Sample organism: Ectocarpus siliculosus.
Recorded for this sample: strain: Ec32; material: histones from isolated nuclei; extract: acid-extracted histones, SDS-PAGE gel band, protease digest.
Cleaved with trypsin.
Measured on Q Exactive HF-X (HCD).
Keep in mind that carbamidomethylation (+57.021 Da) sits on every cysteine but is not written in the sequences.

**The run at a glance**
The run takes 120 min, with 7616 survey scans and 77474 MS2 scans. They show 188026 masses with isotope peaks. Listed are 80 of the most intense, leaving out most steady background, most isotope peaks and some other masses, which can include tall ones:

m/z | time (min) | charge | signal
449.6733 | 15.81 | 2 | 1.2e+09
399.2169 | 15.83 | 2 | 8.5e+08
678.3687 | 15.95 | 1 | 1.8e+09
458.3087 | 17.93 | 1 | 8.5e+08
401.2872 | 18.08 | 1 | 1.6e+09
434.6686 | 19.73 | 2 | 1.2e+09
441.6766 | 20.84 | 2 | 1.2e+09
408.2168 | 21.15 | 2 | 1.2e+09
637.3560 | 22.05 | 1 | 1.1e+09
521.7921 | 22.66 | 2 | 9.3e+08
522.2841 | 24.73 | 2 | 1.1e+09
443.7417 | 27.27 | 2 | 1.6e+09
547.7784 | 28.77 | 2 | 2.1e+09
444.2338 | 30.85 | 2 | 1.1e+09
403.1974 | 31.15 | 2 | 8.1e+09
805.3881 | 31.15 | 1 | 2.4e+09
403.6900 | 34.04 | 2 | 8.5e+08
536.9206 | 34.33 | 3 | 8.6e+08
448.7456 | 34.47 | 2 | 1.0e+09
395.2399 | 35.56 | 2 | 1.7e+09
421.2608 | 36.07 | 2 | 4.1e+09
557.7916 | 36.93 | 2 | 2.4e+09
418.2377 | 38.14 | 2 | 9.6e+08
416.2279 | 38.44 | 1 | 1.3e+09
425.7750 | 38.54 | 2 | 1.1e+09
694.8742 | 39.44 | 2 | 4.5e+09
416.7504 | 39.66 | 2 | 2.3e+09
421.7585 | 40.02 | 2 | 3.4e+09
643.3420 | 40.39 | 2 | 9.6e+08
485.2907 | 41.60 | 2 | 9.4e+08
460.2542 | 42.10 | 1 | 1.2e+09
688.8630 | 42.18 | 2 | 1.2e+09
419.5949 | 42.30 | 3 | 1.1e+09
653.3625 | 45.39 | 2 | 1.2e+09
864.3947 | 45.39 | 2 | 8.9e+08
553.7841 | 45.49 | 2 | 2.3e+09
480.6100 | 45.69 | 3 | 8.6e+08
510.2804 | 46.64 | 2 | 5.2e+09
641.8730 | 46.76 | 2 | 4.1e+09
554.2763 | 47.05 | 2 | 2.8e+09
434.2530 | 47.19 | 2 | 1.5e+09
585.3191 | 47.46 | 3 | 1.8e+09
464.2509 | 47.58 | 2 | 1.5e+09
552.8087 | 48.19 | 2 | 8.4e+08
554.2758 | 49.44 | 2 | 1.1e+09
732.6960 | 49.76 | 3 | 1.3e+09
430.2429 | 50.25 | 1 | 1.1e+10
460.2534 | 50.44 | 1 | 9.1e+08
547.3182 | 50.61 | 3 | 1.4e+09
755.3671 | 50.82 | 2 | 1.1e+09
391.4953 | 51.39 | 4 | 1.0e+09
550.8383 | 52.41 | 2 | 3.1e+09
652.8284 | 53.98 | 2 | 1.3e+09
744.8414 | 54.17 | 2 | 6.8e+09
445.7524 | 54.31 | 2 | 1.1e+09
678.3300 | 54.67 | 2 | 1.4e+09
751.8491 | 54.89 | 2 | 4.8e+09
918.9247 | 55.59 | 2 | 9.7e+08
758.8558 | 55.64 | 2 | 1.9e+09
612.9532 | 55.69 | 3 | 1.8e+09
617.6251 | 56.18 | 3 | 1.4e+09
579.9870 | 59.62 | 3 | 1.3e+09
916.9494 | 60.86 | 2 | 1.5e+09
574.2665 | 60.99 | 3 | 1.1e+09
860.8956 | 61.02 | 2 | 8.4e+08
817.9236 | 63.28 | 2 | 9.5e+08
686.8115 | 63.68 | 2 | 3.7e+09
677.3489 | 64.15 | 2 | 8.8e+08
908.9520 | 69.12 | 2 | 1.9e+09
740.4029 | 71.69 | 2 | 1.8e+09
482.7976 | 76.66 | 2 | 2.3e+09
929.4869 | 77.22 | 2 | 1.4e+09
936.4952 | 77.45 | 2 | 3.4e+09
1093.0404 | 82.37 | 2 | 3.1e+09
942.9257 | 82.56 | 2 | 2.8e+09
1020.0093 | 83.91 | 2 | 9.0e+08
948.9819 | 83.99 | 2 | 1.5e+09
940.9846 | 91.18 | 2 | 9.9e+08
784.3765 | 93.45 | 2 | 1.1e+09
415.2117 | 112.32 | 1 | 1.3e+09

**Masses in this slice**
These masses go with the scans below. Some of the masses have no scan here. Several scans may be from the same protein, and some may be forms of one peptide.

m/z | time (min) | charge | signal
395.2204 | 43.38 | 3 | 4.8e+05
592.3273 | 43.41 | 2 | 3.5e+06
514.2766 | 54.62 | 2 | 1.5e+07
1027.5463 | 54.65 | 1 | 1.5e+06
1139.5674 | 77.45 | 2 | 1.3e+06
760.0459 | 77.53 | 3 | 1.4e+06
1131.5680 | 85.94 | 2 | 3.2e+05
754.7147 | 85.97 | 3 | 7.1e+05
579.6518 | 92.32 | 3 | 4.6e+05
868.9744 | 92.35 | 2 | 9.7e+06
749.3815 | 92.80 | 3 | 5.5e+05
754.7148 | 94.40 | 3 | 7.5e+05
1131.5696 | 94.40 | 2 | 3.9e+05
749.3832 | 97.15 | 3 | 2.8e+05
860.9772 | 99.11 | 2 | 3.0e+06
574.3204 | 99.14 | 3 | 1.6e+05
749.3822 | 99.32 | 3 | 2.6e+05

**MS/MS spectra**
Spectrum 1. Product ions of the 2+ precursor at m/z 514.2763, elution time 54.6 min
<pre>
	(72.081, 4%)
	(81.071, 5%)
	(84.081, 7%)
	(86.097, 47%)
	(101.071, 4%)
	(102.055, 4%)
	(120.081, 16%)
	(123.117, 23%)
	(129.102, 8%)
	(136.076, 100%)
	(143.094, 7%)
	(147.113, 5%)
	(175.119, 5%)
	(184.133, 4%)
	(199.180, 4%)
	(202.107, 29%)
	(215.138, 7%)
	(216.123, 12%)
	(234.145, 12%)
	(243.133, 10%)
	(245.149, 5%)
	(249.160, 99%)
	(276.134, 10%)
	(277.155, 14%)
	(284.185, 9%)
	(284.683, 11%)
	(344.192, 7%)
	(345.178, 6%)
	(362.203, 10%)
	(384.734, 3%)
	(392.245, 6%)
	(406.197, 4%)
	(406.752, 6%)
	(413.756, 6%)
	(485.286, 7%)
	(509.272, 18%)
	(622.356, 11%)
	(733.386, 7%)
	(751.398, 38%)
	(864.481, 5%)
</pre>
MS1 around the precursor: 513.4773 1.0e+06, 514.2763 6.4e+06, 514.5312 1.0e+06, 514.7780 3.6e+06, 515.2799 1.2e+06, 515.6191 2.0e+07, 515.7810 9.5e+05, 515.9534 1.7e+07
Labelled peaks:
y1 147.11
y2 234.15
y3 362.20
y4 509.27
y5 622.36
y6 751.40
y7 864.48
b2 277.16
b3 406.20
y1-H2O 129.10
y3-H2O 344.19
y3-NH3 345.18
y6-H2O 733.39
a2 249.16
IE-CO internal 215.14
IE internal 243.13
FQ internal 276.13
imm(K-NH3) 84.08
imm(L/I) 86.10
imm(Q) 101.07
imm(E) 102.06
imm(F) 120.08
imm(Y) 136.08
Assignment: YIEIFQSK
How sure: very high, 99%

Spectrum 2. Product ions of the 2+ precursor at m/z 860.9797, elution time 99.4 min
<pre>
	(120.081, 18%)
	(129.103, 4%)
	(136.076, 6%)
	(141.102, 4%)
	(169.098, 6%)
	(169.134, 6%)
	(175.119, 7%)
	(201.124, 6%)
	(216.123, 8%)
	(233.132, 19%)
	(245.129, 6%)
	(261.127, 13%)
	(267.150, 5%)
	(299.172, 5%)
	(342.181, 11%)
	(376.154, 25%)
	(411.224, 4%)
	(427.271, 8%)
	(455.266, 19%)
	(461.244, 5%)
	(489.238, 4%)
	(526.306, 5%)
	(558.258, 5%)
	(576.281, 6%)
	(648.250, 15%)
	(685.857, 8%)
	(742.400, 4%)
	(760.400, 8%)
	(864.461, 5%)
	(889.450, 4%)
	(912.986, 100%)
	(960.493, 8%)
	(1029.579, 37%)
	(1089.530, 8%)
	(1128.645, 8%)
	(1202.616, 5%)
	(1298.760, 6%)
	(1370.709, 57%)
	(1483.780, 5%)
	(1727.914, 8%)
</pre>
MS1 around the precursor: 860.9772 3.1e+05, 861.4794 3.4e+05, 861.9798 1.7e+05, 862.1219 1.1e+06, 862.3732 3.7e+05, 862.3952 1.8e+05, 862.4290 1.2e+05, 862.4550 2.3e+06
Labelled peaks:
y1 175.12
y9 1029.58
y10 1128.65
y12 1298.76
b5-NH3 576.28
a2 267.15
imm(F) 120.08
Assignment: FFQGLVPLDVVMVTR
How sure: high, 90%

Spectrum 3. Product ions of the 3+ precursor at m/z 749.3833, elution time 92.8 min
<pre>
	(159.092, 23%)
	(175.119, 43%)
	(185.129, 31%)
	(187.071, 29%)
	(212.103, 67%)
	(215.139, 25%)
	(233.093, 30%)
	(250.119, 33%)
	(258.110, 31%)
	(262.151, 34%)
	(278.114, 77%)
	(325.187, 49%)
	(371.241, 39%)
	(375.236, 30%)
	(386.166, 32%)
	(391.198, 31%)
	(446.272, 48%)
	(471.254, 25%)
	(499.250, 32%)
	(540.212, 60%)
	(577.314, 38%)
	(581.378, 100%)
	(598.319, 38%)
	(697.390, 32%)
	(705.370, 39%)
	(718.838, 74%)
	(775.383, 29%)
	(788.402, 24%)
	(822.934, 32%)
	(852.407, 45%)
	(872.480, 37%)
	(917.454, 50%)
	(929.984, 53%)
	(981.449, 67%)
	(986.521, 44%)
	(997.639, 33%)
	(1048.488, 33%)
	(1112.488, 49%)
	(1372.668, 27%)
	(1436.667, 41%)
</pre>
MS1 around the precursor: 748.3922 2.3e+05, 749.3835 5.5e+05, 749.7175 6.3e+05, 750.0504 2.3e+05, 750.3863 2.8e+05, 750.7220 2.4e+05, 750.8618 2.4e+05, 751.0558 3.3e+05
Labelled peaks:
y1 175.12
y2 262.15
y3 375.24
y4 446.27
y5 577.31
y6 705.37
y7 852.41
y8 981.45
y9 1112.49
y12 1436.67
y12^2+ 718.84
y13^2+ 775.38
b5 386.17
b6 499.25
b7 598.32
b8 697.39
y8-CH4SO 917.45
y9-CH4SO 1048.49
y12-CH4SO 1372.67
a6 471.25
AI internal 185.13
GE internal 187.07
PN internal 212.10
AGE internal 258.11
LPN internal 325.19
Assignment: GAGEAIVVLPNLMEM[Oxidation]QMALSR
How sure: very high, 99%

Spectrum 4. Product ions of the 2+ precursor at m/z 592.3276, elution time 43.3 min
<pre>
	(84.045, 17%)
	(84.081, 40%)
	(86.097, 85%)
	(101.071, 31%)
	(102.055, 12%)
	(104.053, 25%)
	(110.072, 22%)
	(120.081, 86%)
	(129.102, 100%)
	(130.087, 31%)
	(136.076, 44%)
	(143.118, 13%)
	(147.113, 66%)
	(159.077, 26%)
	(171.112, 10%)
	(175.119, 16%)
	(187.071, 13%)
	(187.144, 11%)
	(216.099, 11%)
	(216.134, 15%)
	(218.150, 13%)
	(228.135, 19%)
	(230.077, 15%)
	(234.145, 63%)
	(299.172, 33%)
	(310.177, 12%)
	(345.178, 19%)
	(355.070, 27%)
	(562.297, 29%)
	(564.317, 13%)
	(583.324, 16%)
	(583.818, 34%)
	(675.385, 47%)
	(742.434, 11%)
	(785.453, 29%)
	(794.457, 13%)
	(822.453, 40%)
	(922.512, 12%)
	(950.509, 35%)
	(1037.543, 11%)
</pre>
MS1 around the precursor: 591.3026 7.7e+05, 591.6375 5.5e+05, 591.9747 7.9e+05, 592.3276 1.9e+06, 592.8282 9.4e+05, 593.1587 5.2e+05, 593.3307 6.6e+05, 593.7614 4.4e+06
Against scan 1, the neutral mass is about 156.10 Da heavier. Recurring here: that scan's y1 and y2. Shifted by that mass: that scan's b3 to 562.30 (b4 here).
Labelled peaks:
y1 147.11
y2 234.15
b4 562.30
b5 675.39
b6 822.45
b7 950.51
b8 1037.54
y1-H2O 129.10
y1-NH3 130.09
y2-H2O 216.13
y3-NH3 345.18
a6 794.46
a7 922.51
prec-H2O^2+ 583.32
prec-NH3^2+ 583.82
QS internal 216.10
imm(E-H2O) 84.05
imm(K-NH3) 84.08
imm(L/I) 86.10
imm(Q) 101.07
imm(E) 102.06
imm(F) 120.08
imm(Y) 136.08
Assignment: RYIEIFQSK
How sure: very high, 99%

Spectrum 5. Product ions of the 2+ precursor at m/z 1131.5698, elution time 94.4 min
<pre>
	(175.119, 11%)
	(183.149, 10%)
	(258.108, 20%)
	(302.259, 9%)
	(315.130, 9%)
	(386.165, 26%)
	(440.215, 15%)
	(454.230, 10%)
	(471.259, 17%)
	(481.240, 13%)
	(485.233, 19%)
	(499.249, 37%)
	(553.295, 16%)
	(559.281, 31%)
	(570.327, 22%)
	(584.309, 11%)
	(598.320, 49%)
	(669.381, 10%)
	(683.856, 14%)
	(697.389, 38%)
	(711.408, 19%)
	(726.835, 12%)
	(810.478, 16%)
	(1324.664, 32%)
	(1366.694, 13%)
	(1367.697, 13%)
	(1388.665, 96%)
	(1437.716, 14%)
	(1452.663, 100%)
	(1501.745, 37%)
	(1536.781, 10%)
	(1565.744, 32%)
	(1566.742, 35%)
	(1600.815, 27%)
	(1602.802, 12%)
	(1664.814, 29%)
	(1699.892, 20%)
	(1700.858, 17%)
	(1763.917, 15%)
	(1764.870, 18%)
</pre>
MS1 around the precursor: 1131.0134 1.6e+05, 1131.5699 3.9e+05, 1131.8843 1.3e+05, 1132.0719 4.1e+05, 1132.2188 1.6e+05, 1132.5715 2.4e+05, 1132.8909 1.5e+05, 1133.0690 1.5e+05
Labelled peaks:
y1 175.12
y12 1452.66
y12^2+ 726.84
y13 1565.74
y14 1664.81
b4 315.13
b5 386.17
b6 499.25
b7 598.32
b8 697.39
b9 810.48
y12-CH4SO 1388.67
y13-CH4SO 1501.75
y14-CH4SO 1600.82
y15-CH4SO 1699.89
b6-H2O 481.24
a6 471.26
a7 570.33
AGE internal 258.11
y13 isotope 1566.74
Assignment: GAGEAIVVLPNLM[Oxidation]EM[Oxidation]QMALSR
How sure: low, 45%
Other possibilities: GAGEAIVVLPNLM[Oxidation]EMQM[Oxidation]ALSR (very low, 25%); GAGEAIVVLPNLMEM[Oxidation]QM[Oxidation]ALSR (very low, 15%)
Too few site-determining ions to place the modification firmly.

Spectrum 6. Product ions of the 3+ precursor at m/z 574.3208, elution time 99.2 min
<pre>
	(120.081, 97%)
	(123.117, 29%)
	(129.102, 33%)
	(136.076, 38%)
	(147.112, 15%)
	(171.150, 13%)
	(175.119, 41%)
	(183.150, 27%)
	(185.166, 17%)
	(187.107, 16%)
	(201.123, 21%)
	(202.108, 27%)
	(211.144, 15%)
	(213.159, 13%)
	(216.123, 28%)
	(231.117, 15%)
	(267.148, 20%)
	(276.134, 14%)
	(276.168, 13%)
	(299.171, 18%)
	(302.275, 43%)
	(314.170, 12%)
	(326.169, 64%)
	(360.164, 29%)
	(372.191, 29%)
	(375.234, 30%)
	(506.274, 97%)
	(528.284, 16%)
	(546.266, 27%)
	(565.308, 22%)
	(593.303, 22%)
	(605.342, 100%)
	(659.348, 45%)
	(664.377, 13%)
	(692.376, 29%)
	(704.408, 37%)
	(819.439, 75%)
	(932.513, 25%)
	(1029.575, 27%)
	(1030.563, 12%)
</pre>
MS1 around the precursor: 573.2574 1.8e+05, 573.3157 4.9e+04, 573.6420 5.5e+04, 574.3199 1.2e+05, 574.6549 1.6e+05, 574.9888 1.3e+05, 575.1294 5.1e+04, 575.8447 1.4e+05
Labelled peaks:
y1 175.12
y2 276.17
y3 375.23
y4 506.27
y5 605.34
y6 704.41
y7 819.44
y8 932.51
y9 1029.58
b5 593.30
b6 692.38
a2 267.15
a5 565.31
a6 664.38
PL-CO internal 183.15
LV-CO internal 185.17
VT internal 201.12
PL internal 211.14
LV internal 213.16
VM internal 231.12
FQ internal 276.13
QGL internal 299.17
DVV internal 314.17
PLD internal 326.17
imm(F) 120.08
Assignment: FFQGLVPLDVVMVTR
How sure: very high, 99%

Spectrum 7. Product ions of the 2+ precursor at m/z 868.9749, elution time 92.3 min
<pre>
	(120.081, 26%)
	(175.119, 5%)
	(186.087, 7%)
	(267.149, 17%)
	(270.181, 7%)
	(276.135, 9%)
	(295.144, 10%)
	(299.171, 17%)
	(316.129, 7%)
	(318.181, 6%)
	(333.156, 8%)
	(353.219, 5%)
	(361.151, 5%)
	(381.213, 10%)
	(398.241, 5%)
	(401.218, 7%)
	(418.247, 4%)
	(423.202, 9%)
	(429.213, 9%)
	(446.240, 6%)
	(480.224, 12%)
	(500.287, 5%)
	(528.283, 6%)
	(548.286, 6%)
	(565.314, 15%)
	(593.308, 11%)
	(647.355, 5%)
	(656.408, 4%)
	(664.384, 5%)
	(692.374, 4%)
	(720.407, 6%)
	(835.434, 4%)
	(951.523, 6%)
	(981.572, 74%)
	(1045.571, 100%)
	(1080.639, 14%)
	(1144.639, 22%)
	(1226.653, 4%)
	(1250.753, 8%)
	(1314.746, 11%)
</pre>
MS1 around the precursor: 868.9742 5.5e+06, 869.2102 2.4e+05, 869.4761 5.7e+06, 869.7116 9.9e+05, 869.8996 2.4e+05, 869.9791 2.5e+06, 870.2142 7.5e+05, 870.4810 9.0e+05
Relative to scan 2, the neutral mass is about 15.99 Da heavier. Shared peaks include scan 2's y1. Shifted by that mass: that scan's y9 to 1045.57, y10 to 1144.64, y12 to 1314.75.
Labelled peaks:
y1 175.12
y6 720.41
y7 835.43
y9 1045.57
y10 1144.64
y12 1314.75
b2 295.14
b3 423.20
b4 480.22
b5 593.31
b6 692.37
y6-CH4SO 656.41
y9-CH4SO 981.57
y10-CH4SO 1080.64
y12-CH4SO 1250.75
a2 267.15
a5 565.31
a6 664.38
QG internal 186.09
GLV internal 270.18
FQ internal 276.14
QGL internal 299.17
FQG internal 333.16
QGLV internal 398.24
FQGL internal 446.24
imm(F) 120.08
Assignment: FFQGLVPLDVVM[Oxidation]VTR
How sure: very high, 99%

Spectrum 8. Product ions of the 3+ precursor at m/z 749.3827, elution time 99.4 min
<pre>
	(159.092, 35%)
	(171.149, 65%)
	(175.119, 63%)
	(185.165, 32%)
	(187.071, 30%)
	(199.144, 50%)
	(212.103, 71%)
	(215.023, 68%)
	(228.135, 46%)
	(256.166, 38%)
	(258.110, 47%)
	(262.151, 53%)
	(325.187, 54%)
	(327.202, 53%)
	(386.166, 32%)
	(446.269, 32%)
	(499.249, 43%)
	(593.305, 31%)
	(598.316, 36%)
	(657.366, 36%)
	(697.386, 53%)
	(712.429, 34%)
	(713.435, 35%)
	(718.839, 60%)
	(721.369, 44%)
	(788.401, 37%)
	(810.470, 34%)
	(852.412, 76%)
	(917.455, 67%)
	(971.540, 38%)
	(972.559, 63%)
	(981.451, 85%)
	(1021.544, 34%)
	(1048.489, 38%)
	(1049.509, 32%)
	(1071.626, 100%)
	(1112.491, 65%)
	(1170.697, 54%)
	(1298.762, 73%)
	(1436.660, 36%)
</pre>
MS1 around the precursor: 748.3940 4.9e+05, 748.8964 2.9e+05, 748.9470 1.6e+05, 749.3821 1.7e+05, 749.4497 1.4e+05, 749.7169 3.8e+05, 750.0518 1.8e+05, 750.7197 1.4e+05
The same precursor as scan 3, but 7 min later. A modification may sit on another residue here, which would move the fragments between the two sites. Shared peaks include scan 3's y1, y2, y4, y7, y8, y9, y12 and y12^2+.
Labelled peaks:
y1 175.12
y2 262.15
y4 446.27
y5 593.31
y6 721.37
y7 852.41
y8 981.45
y9 1112.49
y12 1436.66
y12^2+ 718.84
b5 386.17
b6 499.25
b7 598.32
b8 697.39
b9 810.47
y6-CH4SO 657.37
y7-CH4SO 788.40
y8-CH4SO 917.46
y9-CH4SO 1048.49
AGE internal 258.11
LPN internal 325.19
Assignment: GAGEAIVVLPNLMEMQM[Oxidation]ALSR
How sure: very high, 99%

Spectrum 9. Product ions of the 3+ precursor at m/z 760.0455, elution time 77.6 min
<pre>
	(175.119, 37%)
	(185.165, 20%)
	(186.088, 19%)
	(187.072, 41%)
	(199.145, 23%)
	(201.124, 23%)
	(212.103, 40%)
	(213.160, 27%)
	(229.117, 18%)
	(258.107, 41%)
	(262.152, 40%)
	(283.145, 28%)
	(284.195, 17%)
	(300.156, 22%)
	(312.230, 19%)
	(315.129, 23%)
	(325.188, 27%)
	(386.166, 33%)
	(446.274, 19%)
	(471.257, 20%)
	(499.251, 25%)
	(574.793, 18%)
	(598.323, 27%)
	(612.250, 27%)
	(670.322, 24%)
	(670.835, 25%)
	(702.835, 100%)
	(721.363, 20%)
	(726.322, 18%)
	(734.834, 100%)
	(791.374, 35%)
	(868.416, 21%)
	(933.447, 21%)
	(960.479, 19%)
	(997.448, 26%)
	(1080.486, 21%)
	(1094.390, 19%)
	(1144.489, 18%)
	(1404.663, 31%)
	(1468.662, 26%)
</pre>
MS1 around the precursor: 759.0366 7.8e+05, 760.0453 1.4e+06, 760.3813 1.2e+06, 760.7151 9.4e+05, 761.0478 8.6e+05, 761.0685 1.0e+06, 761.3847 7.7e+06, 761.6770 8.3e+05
Labelled peaks:
y1 175.12
y2 262.15
y4 446.27
y8 997.45
y9 1144.49
y12 1468.66
y12^2+ 734.83
y13^2+ 791.37
b3 186.09
b4 315.13
b5 386.17
b6 499.25
b7 598.32
y9-CH4SO 1080.49
y12-CH4SO 1404.66
y12-CH4SO^2+ 702.84
y12-NH3^2+ 726.32
a6 471.26
IV-CO internal 185.17
GE internal 187.07
VV internal 199.15
LS internal 201.12
PN internal 212.10
IV internal 213.16
AGE internal 258.11
IVV internal 312.23
LPN internal 325.19
Assignment: GAGEAIVVLPNLM[Oxidation]EMQM[Dioxidation]ALSR
How sure: low, 45%
Other possibilities: GAGEAIVVLPNLM[Oxidation]EM[Dioxidation]QMALSR (low, 40%)
Too few site-determining ions to place the modification firmly.

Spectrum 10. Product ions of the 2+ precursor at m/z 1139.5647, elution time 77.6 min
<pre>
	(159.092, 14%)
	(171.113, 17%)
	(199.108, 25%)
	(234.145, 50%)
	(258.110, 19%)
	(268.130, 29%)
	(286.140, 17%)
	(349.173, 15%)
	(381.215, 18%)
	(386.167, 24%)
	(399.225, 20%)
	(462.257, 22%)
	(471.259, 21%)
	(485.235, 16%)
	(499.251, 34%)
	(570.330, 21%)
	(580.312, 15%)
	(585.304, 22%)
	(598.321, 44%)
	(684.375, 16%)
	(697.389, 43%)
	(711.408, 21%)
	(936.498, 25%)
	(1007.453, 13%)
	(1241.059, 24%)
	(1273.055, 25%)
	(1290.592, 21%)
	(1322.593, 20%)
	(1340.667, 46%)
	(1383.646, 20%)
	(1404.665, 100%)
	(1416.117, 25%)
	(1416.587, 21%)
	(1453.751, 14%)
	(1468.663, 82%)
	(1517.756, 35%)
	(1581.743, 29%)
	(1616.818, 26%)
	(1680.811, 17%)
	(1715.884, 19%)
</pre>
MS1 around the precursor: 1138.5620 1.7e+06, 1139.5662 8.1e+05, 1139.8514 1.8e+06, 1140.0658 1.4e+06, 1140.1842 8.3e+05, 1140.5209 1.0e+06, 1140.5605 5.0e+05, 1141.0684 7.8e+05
Labelled peaks:
y12 1468.66
y13 1581.74
y14 1680.81
b5 386.17
b6 499.25
b7 598.32
b8 697.39
y12-CH4SO 1404.67
y14-CH4SO 1616.82
y15-CH4SO 1715.88
b7-H2O 580.31
a6 471.26
AGE internal 258.11
Assignment: GAGEAIVVLPNLM[Oxidation]EM[Dioxidation]QMALSR
How sure: very low, 20%
Other possibilities: GAGEAIVVLPNLM[Oxidation]EMQM[Dioxidation]ALSR (very low, 10%); GAGEAIVVLPNLMEM[Dioxidation]QM[Oxidation]ALSR (very low, 5%)
Too few site-determining ions to place the modification firmly.

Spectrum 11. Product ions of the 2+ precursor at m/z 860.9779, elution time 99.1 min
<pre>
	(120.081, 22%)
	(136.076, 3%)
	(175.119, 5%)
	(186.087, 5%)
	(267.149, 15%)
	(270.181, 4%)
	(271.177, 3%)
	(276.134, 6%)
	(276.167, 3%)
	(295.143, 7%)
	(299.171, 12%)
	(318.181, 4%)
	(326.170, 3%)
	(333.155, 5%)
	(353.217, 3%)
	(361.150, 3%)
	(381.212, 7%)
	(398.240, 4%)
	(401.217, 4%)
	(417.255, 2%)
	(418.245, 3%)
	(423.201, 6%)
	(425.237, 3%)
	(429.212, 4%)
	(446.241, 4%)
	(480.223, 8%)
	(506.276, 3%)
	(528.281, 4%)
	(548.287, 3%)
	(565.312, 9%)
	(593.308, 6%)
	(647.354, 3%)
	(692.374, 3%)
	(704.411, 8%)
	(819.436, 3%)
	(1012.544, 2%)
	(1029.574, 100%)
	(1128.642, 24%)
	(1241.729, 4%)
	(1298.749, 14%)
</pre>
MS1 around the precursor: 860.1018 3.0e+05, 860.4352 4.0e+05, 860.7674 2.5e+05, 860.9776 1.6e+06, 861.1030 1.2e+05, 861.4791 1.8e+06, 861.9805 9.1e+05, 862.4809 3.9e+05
The same neutral mass as scan 6, at another charge and at about the same time. The peaks in common include that scan's b5, b6, y1, y2, y4, y6, y7 and y9.
Labelled peaks:
y1 175.12
y2 276.17
y4 506.28
y6 704.41
y7 819.44
y9 1029.57
y10 1128.64
y11 1241.73
y12 1298.75
b2 295.14
b3 423.20
b4 480.22
b5 593.31
b6 692.37
y7-H2O^2+ 401.22
y9-NH3 1012.54
a2 267.15
a5 565.31
QG internal 186.09
GLV internal 270.18
FQ internal 276.13
QGL internal 299.17
PLD internal 326.17
FQG internal 333.16
QGLV internal 398.24
VPLD internal 425.24
FQGL internal 446.24
imm(F) 120.08
Assignment: FFQGLVPLDVVMVTR
How sure: very high, 99%

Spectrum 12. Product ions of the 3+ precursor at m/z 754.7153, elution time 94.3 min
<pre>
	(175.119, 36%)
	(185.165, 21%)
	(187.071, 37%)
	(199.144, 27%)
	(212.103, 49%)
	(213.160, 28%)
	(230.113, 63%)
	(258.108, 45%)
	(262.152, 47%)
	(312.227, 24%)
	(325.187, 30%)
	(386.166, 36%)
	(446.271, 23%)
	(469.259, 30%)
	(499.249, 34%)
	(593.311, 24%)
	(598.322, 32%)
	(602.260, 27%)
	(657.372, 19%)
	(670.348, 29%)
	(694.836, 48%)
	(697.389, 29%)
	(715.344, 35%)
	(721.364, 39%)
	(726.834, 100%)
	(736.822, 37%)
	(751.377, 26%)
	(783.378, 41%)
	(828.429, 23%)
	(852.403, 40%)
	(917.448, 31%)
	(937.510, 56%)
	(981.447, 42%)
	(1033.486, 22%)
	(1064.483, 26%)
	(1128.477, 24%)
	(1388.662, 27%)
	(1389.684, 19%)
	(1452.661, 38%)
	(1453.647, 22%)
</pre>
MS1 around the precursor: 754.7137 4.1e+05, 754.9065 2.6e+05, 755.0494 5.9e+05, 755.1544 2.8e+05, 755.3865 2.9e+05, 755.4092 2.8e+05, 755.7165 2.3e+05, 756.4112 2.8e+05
Compared with scan 3, the neutral mass is about 16.00 Da heavier. Recurring here: that scan's b6, b7, b8, y1, y2, y4, y7 and y8. Shifted by that mass, divided by the ion's charge: scan 3's y5 to 593.31, y6 to 721.36, y9 to 1128.48, y12 to 1452.66, y12^2+ to 726.83.
Labelled peaks:
y1 175.12
y2 262.15
y4 446.27
y5 593.31
y6 721.36
y7 852.40
y8 981.45
y9 1128.48
y12 1452.66
y12^2+ 726.83
y13^2+ 783.38
b5 386.17
b6 499.25
b7 598.32
b8 697.39
y8-CH4SO 917.45
y9-CH4SO 1064.48
y12-CH4SO 1388.66
y12-CH4SO^2+ 694.84
y13-CH4SO^2+ 751.38
IV-CO internal 185.17
GE internal 187.07
VV internal 199.14
PN internal 212.10
IV internal 213.16
AGE internal 258.11
IVV internal 312.23
LPN internal 325.19
Assignment: GAGEAIVVLPNLM[Oxidation]EMQM[Oxidation]ALSR
How sure: very high, 99%

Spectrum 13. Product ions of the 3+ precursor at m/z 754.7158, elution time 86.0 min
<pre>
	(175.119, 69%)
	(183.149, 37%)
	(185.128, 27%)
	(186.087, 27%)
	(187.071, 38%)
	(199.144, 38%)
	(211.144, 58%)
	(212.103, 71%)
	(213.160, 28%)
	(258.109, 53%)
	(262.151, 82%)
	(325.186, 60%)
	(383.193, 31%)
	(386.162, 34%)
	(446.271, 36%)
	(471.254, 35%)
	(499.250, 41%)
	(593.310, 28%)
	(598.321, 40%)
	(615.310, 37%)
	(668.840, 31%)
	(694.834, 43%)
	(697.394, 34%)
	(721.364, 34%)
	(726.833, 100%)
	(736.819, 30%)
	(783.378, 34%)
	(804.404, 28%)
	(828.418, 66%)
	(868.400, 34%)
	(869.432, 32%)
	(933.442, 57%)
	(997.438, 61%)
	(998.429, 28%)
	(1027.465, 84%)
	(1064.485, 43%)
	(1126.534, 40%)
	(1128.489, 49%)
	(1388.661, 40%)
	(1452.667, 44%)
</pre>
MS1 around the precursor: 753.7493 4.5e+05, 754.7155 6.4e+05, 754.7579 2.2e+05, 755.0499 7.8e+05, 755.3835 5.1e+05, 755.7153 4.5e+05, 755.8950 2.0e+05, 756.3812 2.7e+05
The same precursor as scan 12, but 8 min earlier. A modification may sit on another residue here, which would move the fragments between the two sites. Recurring here: scan 12's y2, y4, y5, y6, y9, y12, y12^2+ and y13^2+.
Labelled peaks:
y1 175.12
y2 262.15
y4 446.27
y5 593.31
y6 721.36
y7 868.40
y8 997.44
y9 1128.49
y12 1452.67
y12^2+ 726.83
y13^2+ 783.38
b3 186.09
b5 386.16
b6 499.25
b7 598.32
b8 697.39
y7-CH4SO 804.40
y8-CH4SO 933.44
y9-CH4SO 1064.49
y12-CH4SO 1388.66
y12-CH4SO^2+ 694.83
a6 471.25
LP-CO internal 183.15
AI internal 185.13
GE internal 187.07
VV internal 199.14
LP internal 211.14
PN internal 212.10
IV internal 213.16
AGE internal 258.11
LPN internal 325.19
Assignment: GAGEAIVVLPNLMEM[Oxidation]QM[Oxidation]ALSR
How sure: very high, 99%

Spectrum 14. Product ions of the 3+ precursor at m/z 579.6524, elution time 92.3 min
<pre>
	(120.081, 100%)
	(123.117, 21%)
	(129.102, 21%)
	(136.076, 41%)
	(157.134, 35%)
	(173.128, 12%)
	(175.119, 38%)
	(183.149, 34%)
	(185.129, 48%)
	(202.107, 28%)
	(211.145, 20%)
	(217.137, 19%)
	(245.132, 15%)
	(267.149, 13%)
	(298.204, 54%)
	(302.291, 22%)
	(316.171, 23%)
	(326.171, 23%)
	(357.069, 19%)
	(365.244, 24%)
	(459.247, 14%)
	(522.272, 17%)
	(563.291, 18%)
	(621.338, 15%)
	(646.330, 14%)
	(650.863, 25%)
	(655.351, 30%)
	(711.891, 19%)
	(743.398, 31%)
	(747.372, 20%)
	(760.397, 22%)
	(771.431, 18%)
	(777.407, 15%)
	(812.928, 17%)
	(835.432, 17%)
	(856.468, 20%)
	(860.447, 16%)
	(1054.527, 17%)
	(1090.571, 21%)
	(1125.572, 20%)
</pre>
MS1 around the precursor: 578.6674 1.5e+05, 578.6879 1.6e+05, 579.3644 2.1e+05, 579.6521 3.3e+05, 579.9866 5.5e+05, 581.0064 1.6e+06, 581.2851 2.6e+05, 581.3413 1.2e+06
Against scan 11, the neutral mass is about 15.99 Da heavier. Recurring here: scan 11's y1. Moved by the same mass: scan 11's y4 to 522.27, y7 to 835.43.
Labelled peaks:
y1 175.12
y4 522.27
y5 621.34
y7 835.43
b7-H2O 771.43
a2 267.15
PLD internal 326.17
imm(F) 120.08
Assignment: FFQGLVPLDVVM[Oxidation]VTR
How sure: high, 90%

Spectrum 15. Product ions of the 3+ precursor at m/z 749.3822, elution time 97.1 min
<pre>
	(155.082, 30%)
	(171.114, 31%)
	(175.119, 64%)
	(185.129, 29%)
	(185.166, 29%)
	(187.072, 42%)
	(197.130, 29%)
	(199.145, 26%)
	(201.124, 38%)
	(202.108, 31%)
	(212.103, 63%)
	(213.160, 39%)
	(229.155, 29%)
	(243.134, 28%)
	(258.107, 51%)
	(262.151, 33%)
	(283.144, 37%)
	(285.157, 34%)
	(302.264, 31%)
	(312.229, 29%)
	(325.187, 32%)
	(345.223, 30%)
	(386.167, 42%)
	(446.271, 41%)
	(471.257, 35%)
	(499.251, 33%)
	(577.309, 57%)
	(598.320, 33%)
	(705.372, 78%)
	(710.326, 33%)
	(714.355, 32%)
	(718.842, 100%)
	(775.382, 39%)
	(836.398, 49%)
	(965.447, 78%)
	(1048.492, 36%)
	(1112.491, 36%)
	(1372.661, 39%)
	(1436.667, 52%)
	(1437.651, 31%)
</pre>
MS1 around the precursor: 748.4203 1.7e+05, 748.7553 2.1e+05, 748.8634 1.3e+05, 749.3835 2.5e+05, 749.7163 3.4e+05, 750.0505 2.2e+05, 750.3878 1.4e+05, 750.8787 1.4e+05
Same precursor as scan 8, but 2 min earlier. A modification may sit on another residue here, which would move the fragments between the two sites. Recurring here: scan 8's b6, b7, y1, y2, y4, y9, y12 and y12^2+.
Labelled peaks:
y1 175.12
y2 262.15
y4 446.27
y5 577.31
y6 705.37
y8 965.45
y9 1112.49
y12 1436.67
y12^2+ 718.84
y13^2+ 775.38
b5 386.17
b6 499.25
b7 598.32
y9-CH4SO 1048.49
y12-CH4SO 1372.66
y12-NH3^2+ 710.33
a6 471.26
AI internal 185.13
IV-CO internal 185.17
GE internal 187.07
VV internal 199.15
LS internal 201.12
PN internal 212.10
IV internal 213.16
AGE internal 258.11
IVV internal 312.23
LPN internal 325.19
Assignment: GAGEAIVVLPNLM[Oxidation]EMQMALSR
How sure: very high, 99%

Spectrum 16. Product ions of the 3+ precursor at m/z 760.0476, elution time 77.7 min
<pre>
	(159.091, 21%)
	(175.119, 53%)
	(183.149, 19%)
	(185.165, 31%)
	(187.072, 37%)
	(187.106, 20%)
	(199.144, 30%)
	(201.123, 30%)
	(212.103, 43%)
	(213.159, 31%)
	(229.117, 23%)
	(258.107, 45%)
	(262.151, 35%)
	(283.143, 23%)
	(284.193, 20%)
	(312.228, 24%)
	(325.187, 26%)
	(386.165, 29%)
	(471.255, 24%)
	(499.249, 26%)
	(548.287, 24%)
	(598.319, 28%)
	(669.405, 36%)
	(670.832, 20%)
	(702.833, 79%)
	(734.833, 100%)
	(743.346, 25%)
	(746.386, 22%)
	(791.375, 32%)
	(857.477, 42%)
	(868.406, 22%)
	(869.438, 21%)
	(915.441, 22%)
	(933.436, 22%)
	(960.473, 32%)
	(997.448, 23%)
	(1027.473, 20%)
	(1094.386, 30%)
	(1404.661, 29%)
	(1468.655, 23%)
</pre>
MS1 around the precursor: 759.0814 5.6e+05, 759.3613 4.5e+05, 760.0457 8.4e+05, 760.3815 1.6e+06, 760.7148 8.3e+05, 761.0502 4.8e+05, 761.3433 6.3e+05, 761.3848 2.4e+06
Labelled peaks:
y1 175.12
y2 262.15
y7 868.41
y8 997.45
y12 1468.66
y12^2+ 734.83
y13^2+ 791.38
b5 386.17
b6 499.25
b7 598.32
y12-CH4SO 1404.66
y12-CH4SO^2+ 702.83
a6 471.26
AGE internal 258.11
IVV internal 312.23
LPN internal 325.19
Assignment: GAGEAIVVLPNLM[Oxidation]EMQM[Dioxidation]ALSR
How sure: very low, 25%
Other possibilities: GAGEAIVVLPNLM[Oxidation]EM[Dioxidation]QMALSR (very low, 15%)
Too few site-determining ions to place the modification firmly.

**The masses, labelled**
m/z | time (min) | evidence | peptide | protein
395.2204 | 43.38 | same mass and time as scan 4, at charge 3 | RYIEIFQSK | Heterogeneous nuclear ribonucleoprotein, putative (D8LML1)
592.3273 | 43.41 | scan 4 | RYIEIFQSK | Heterogeneous nuclear ribonucleoprotein, putative (D8LML1)
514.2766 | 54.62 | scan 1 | YIEIFQSK | Heterogeneous nuclear ribonucleoprotein, putative (D8LML1)
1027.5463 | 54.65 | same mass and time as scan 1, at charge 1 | YIEIFQSK | Heterogeneous nuclear ribonucleoprotein, putative (D8LML1)
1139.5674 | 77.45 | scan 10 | GAGEAIVVLPNLM[Oxidation]EM[Dioxidation]QMALSR (only a guess) | Heterogeneous nuclear ribonucleoprotein, putative (D8LML1), if the peptide is right
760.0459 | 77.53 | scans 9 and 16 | GAGEAIVVLPNLM[Oxidation]EMQM[Dioxidation]ALSR (site uncertain) | Heterogeneous nuclear ribonucleoprotein, putative (D8LML1)
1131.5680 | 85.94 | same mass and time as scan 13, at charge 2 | GAGEAIVVLPNLMEM[Oxidation]QM[Oxidation]ALSR | Heterogeneous nuclear ribonucleoprotein, putative (D8LML1)
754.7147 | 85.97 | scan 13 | GAGEAIVVLPNLMEM[Oxidation]QM[Oxidation]ALSR | Heterogeneous nuclear ribonucleoprotein, putative (D8LML1)
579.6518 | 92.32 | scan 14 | FFQGLVPLDVVM[Oxidation]VTR | Heterogeneous nuclear ribonucleoprotein, putative (D8LML1)
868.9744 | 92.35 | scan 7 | FFQGLVPLDVVM[Oxidation]VTR | Heterogeneous nuclear ribonucleoprotein, putative (D8LML1)
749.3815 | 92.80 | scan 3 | GAGEAIVVLPNLMEM[Oxidation]QMALSR | Heterogeneous nuclear ribonucleoprotein, putative (D8LML1)
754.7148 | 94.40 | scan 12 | GAGEAIVVLPNLM[Oxidation]EMQM[Oxidation]ALSR | Heterogeneous nuclear ribonucleoprotein, putative (D8LML1)
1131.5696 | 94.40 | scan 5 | GAGEAIVVLPNLM[Oxidation]EM[Oxidation]QMALSR (site uncertain) | Heterogeneous nuclear ribonucleoprotein, putative (D8LML1)
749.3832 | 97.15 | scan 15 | GAGEAIVVLPNLM[Oxidation]EMQMALSR | Heterogeneous nuclear ribonucleoprotein, putative (D8LML1)
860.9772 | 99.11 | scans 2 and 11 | FFQGLVPLDVVMVTR | Heterogeneous nuclear ribonucleoprotein, putative (D8LML1)
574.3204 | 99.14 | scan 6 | FFQGLVPLDVVMVTR | Heterogeneous nuclear ribonucleoprotein, putative (D8LML1)
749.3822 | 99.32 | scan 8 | GAGEAIVVLPNLMEMQM[Oxidation]ALSR | Heterogeneous nuclear ribonucleoprotein, putative (D8LML1)

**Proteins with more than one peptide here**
- Scans 1, 2, 3, 4, 5, 6, 7, 8, 9, 11, 12, 13, 14 and 15: 4 peptides of Heterogeneous nuclear ribonucleoprotein, putative (Esi_0004_0283, D8LML1). These scans cover residues 109-123, 128-148 and 156-164 of its 305 residues. Scans 10 and 16 may belong here too.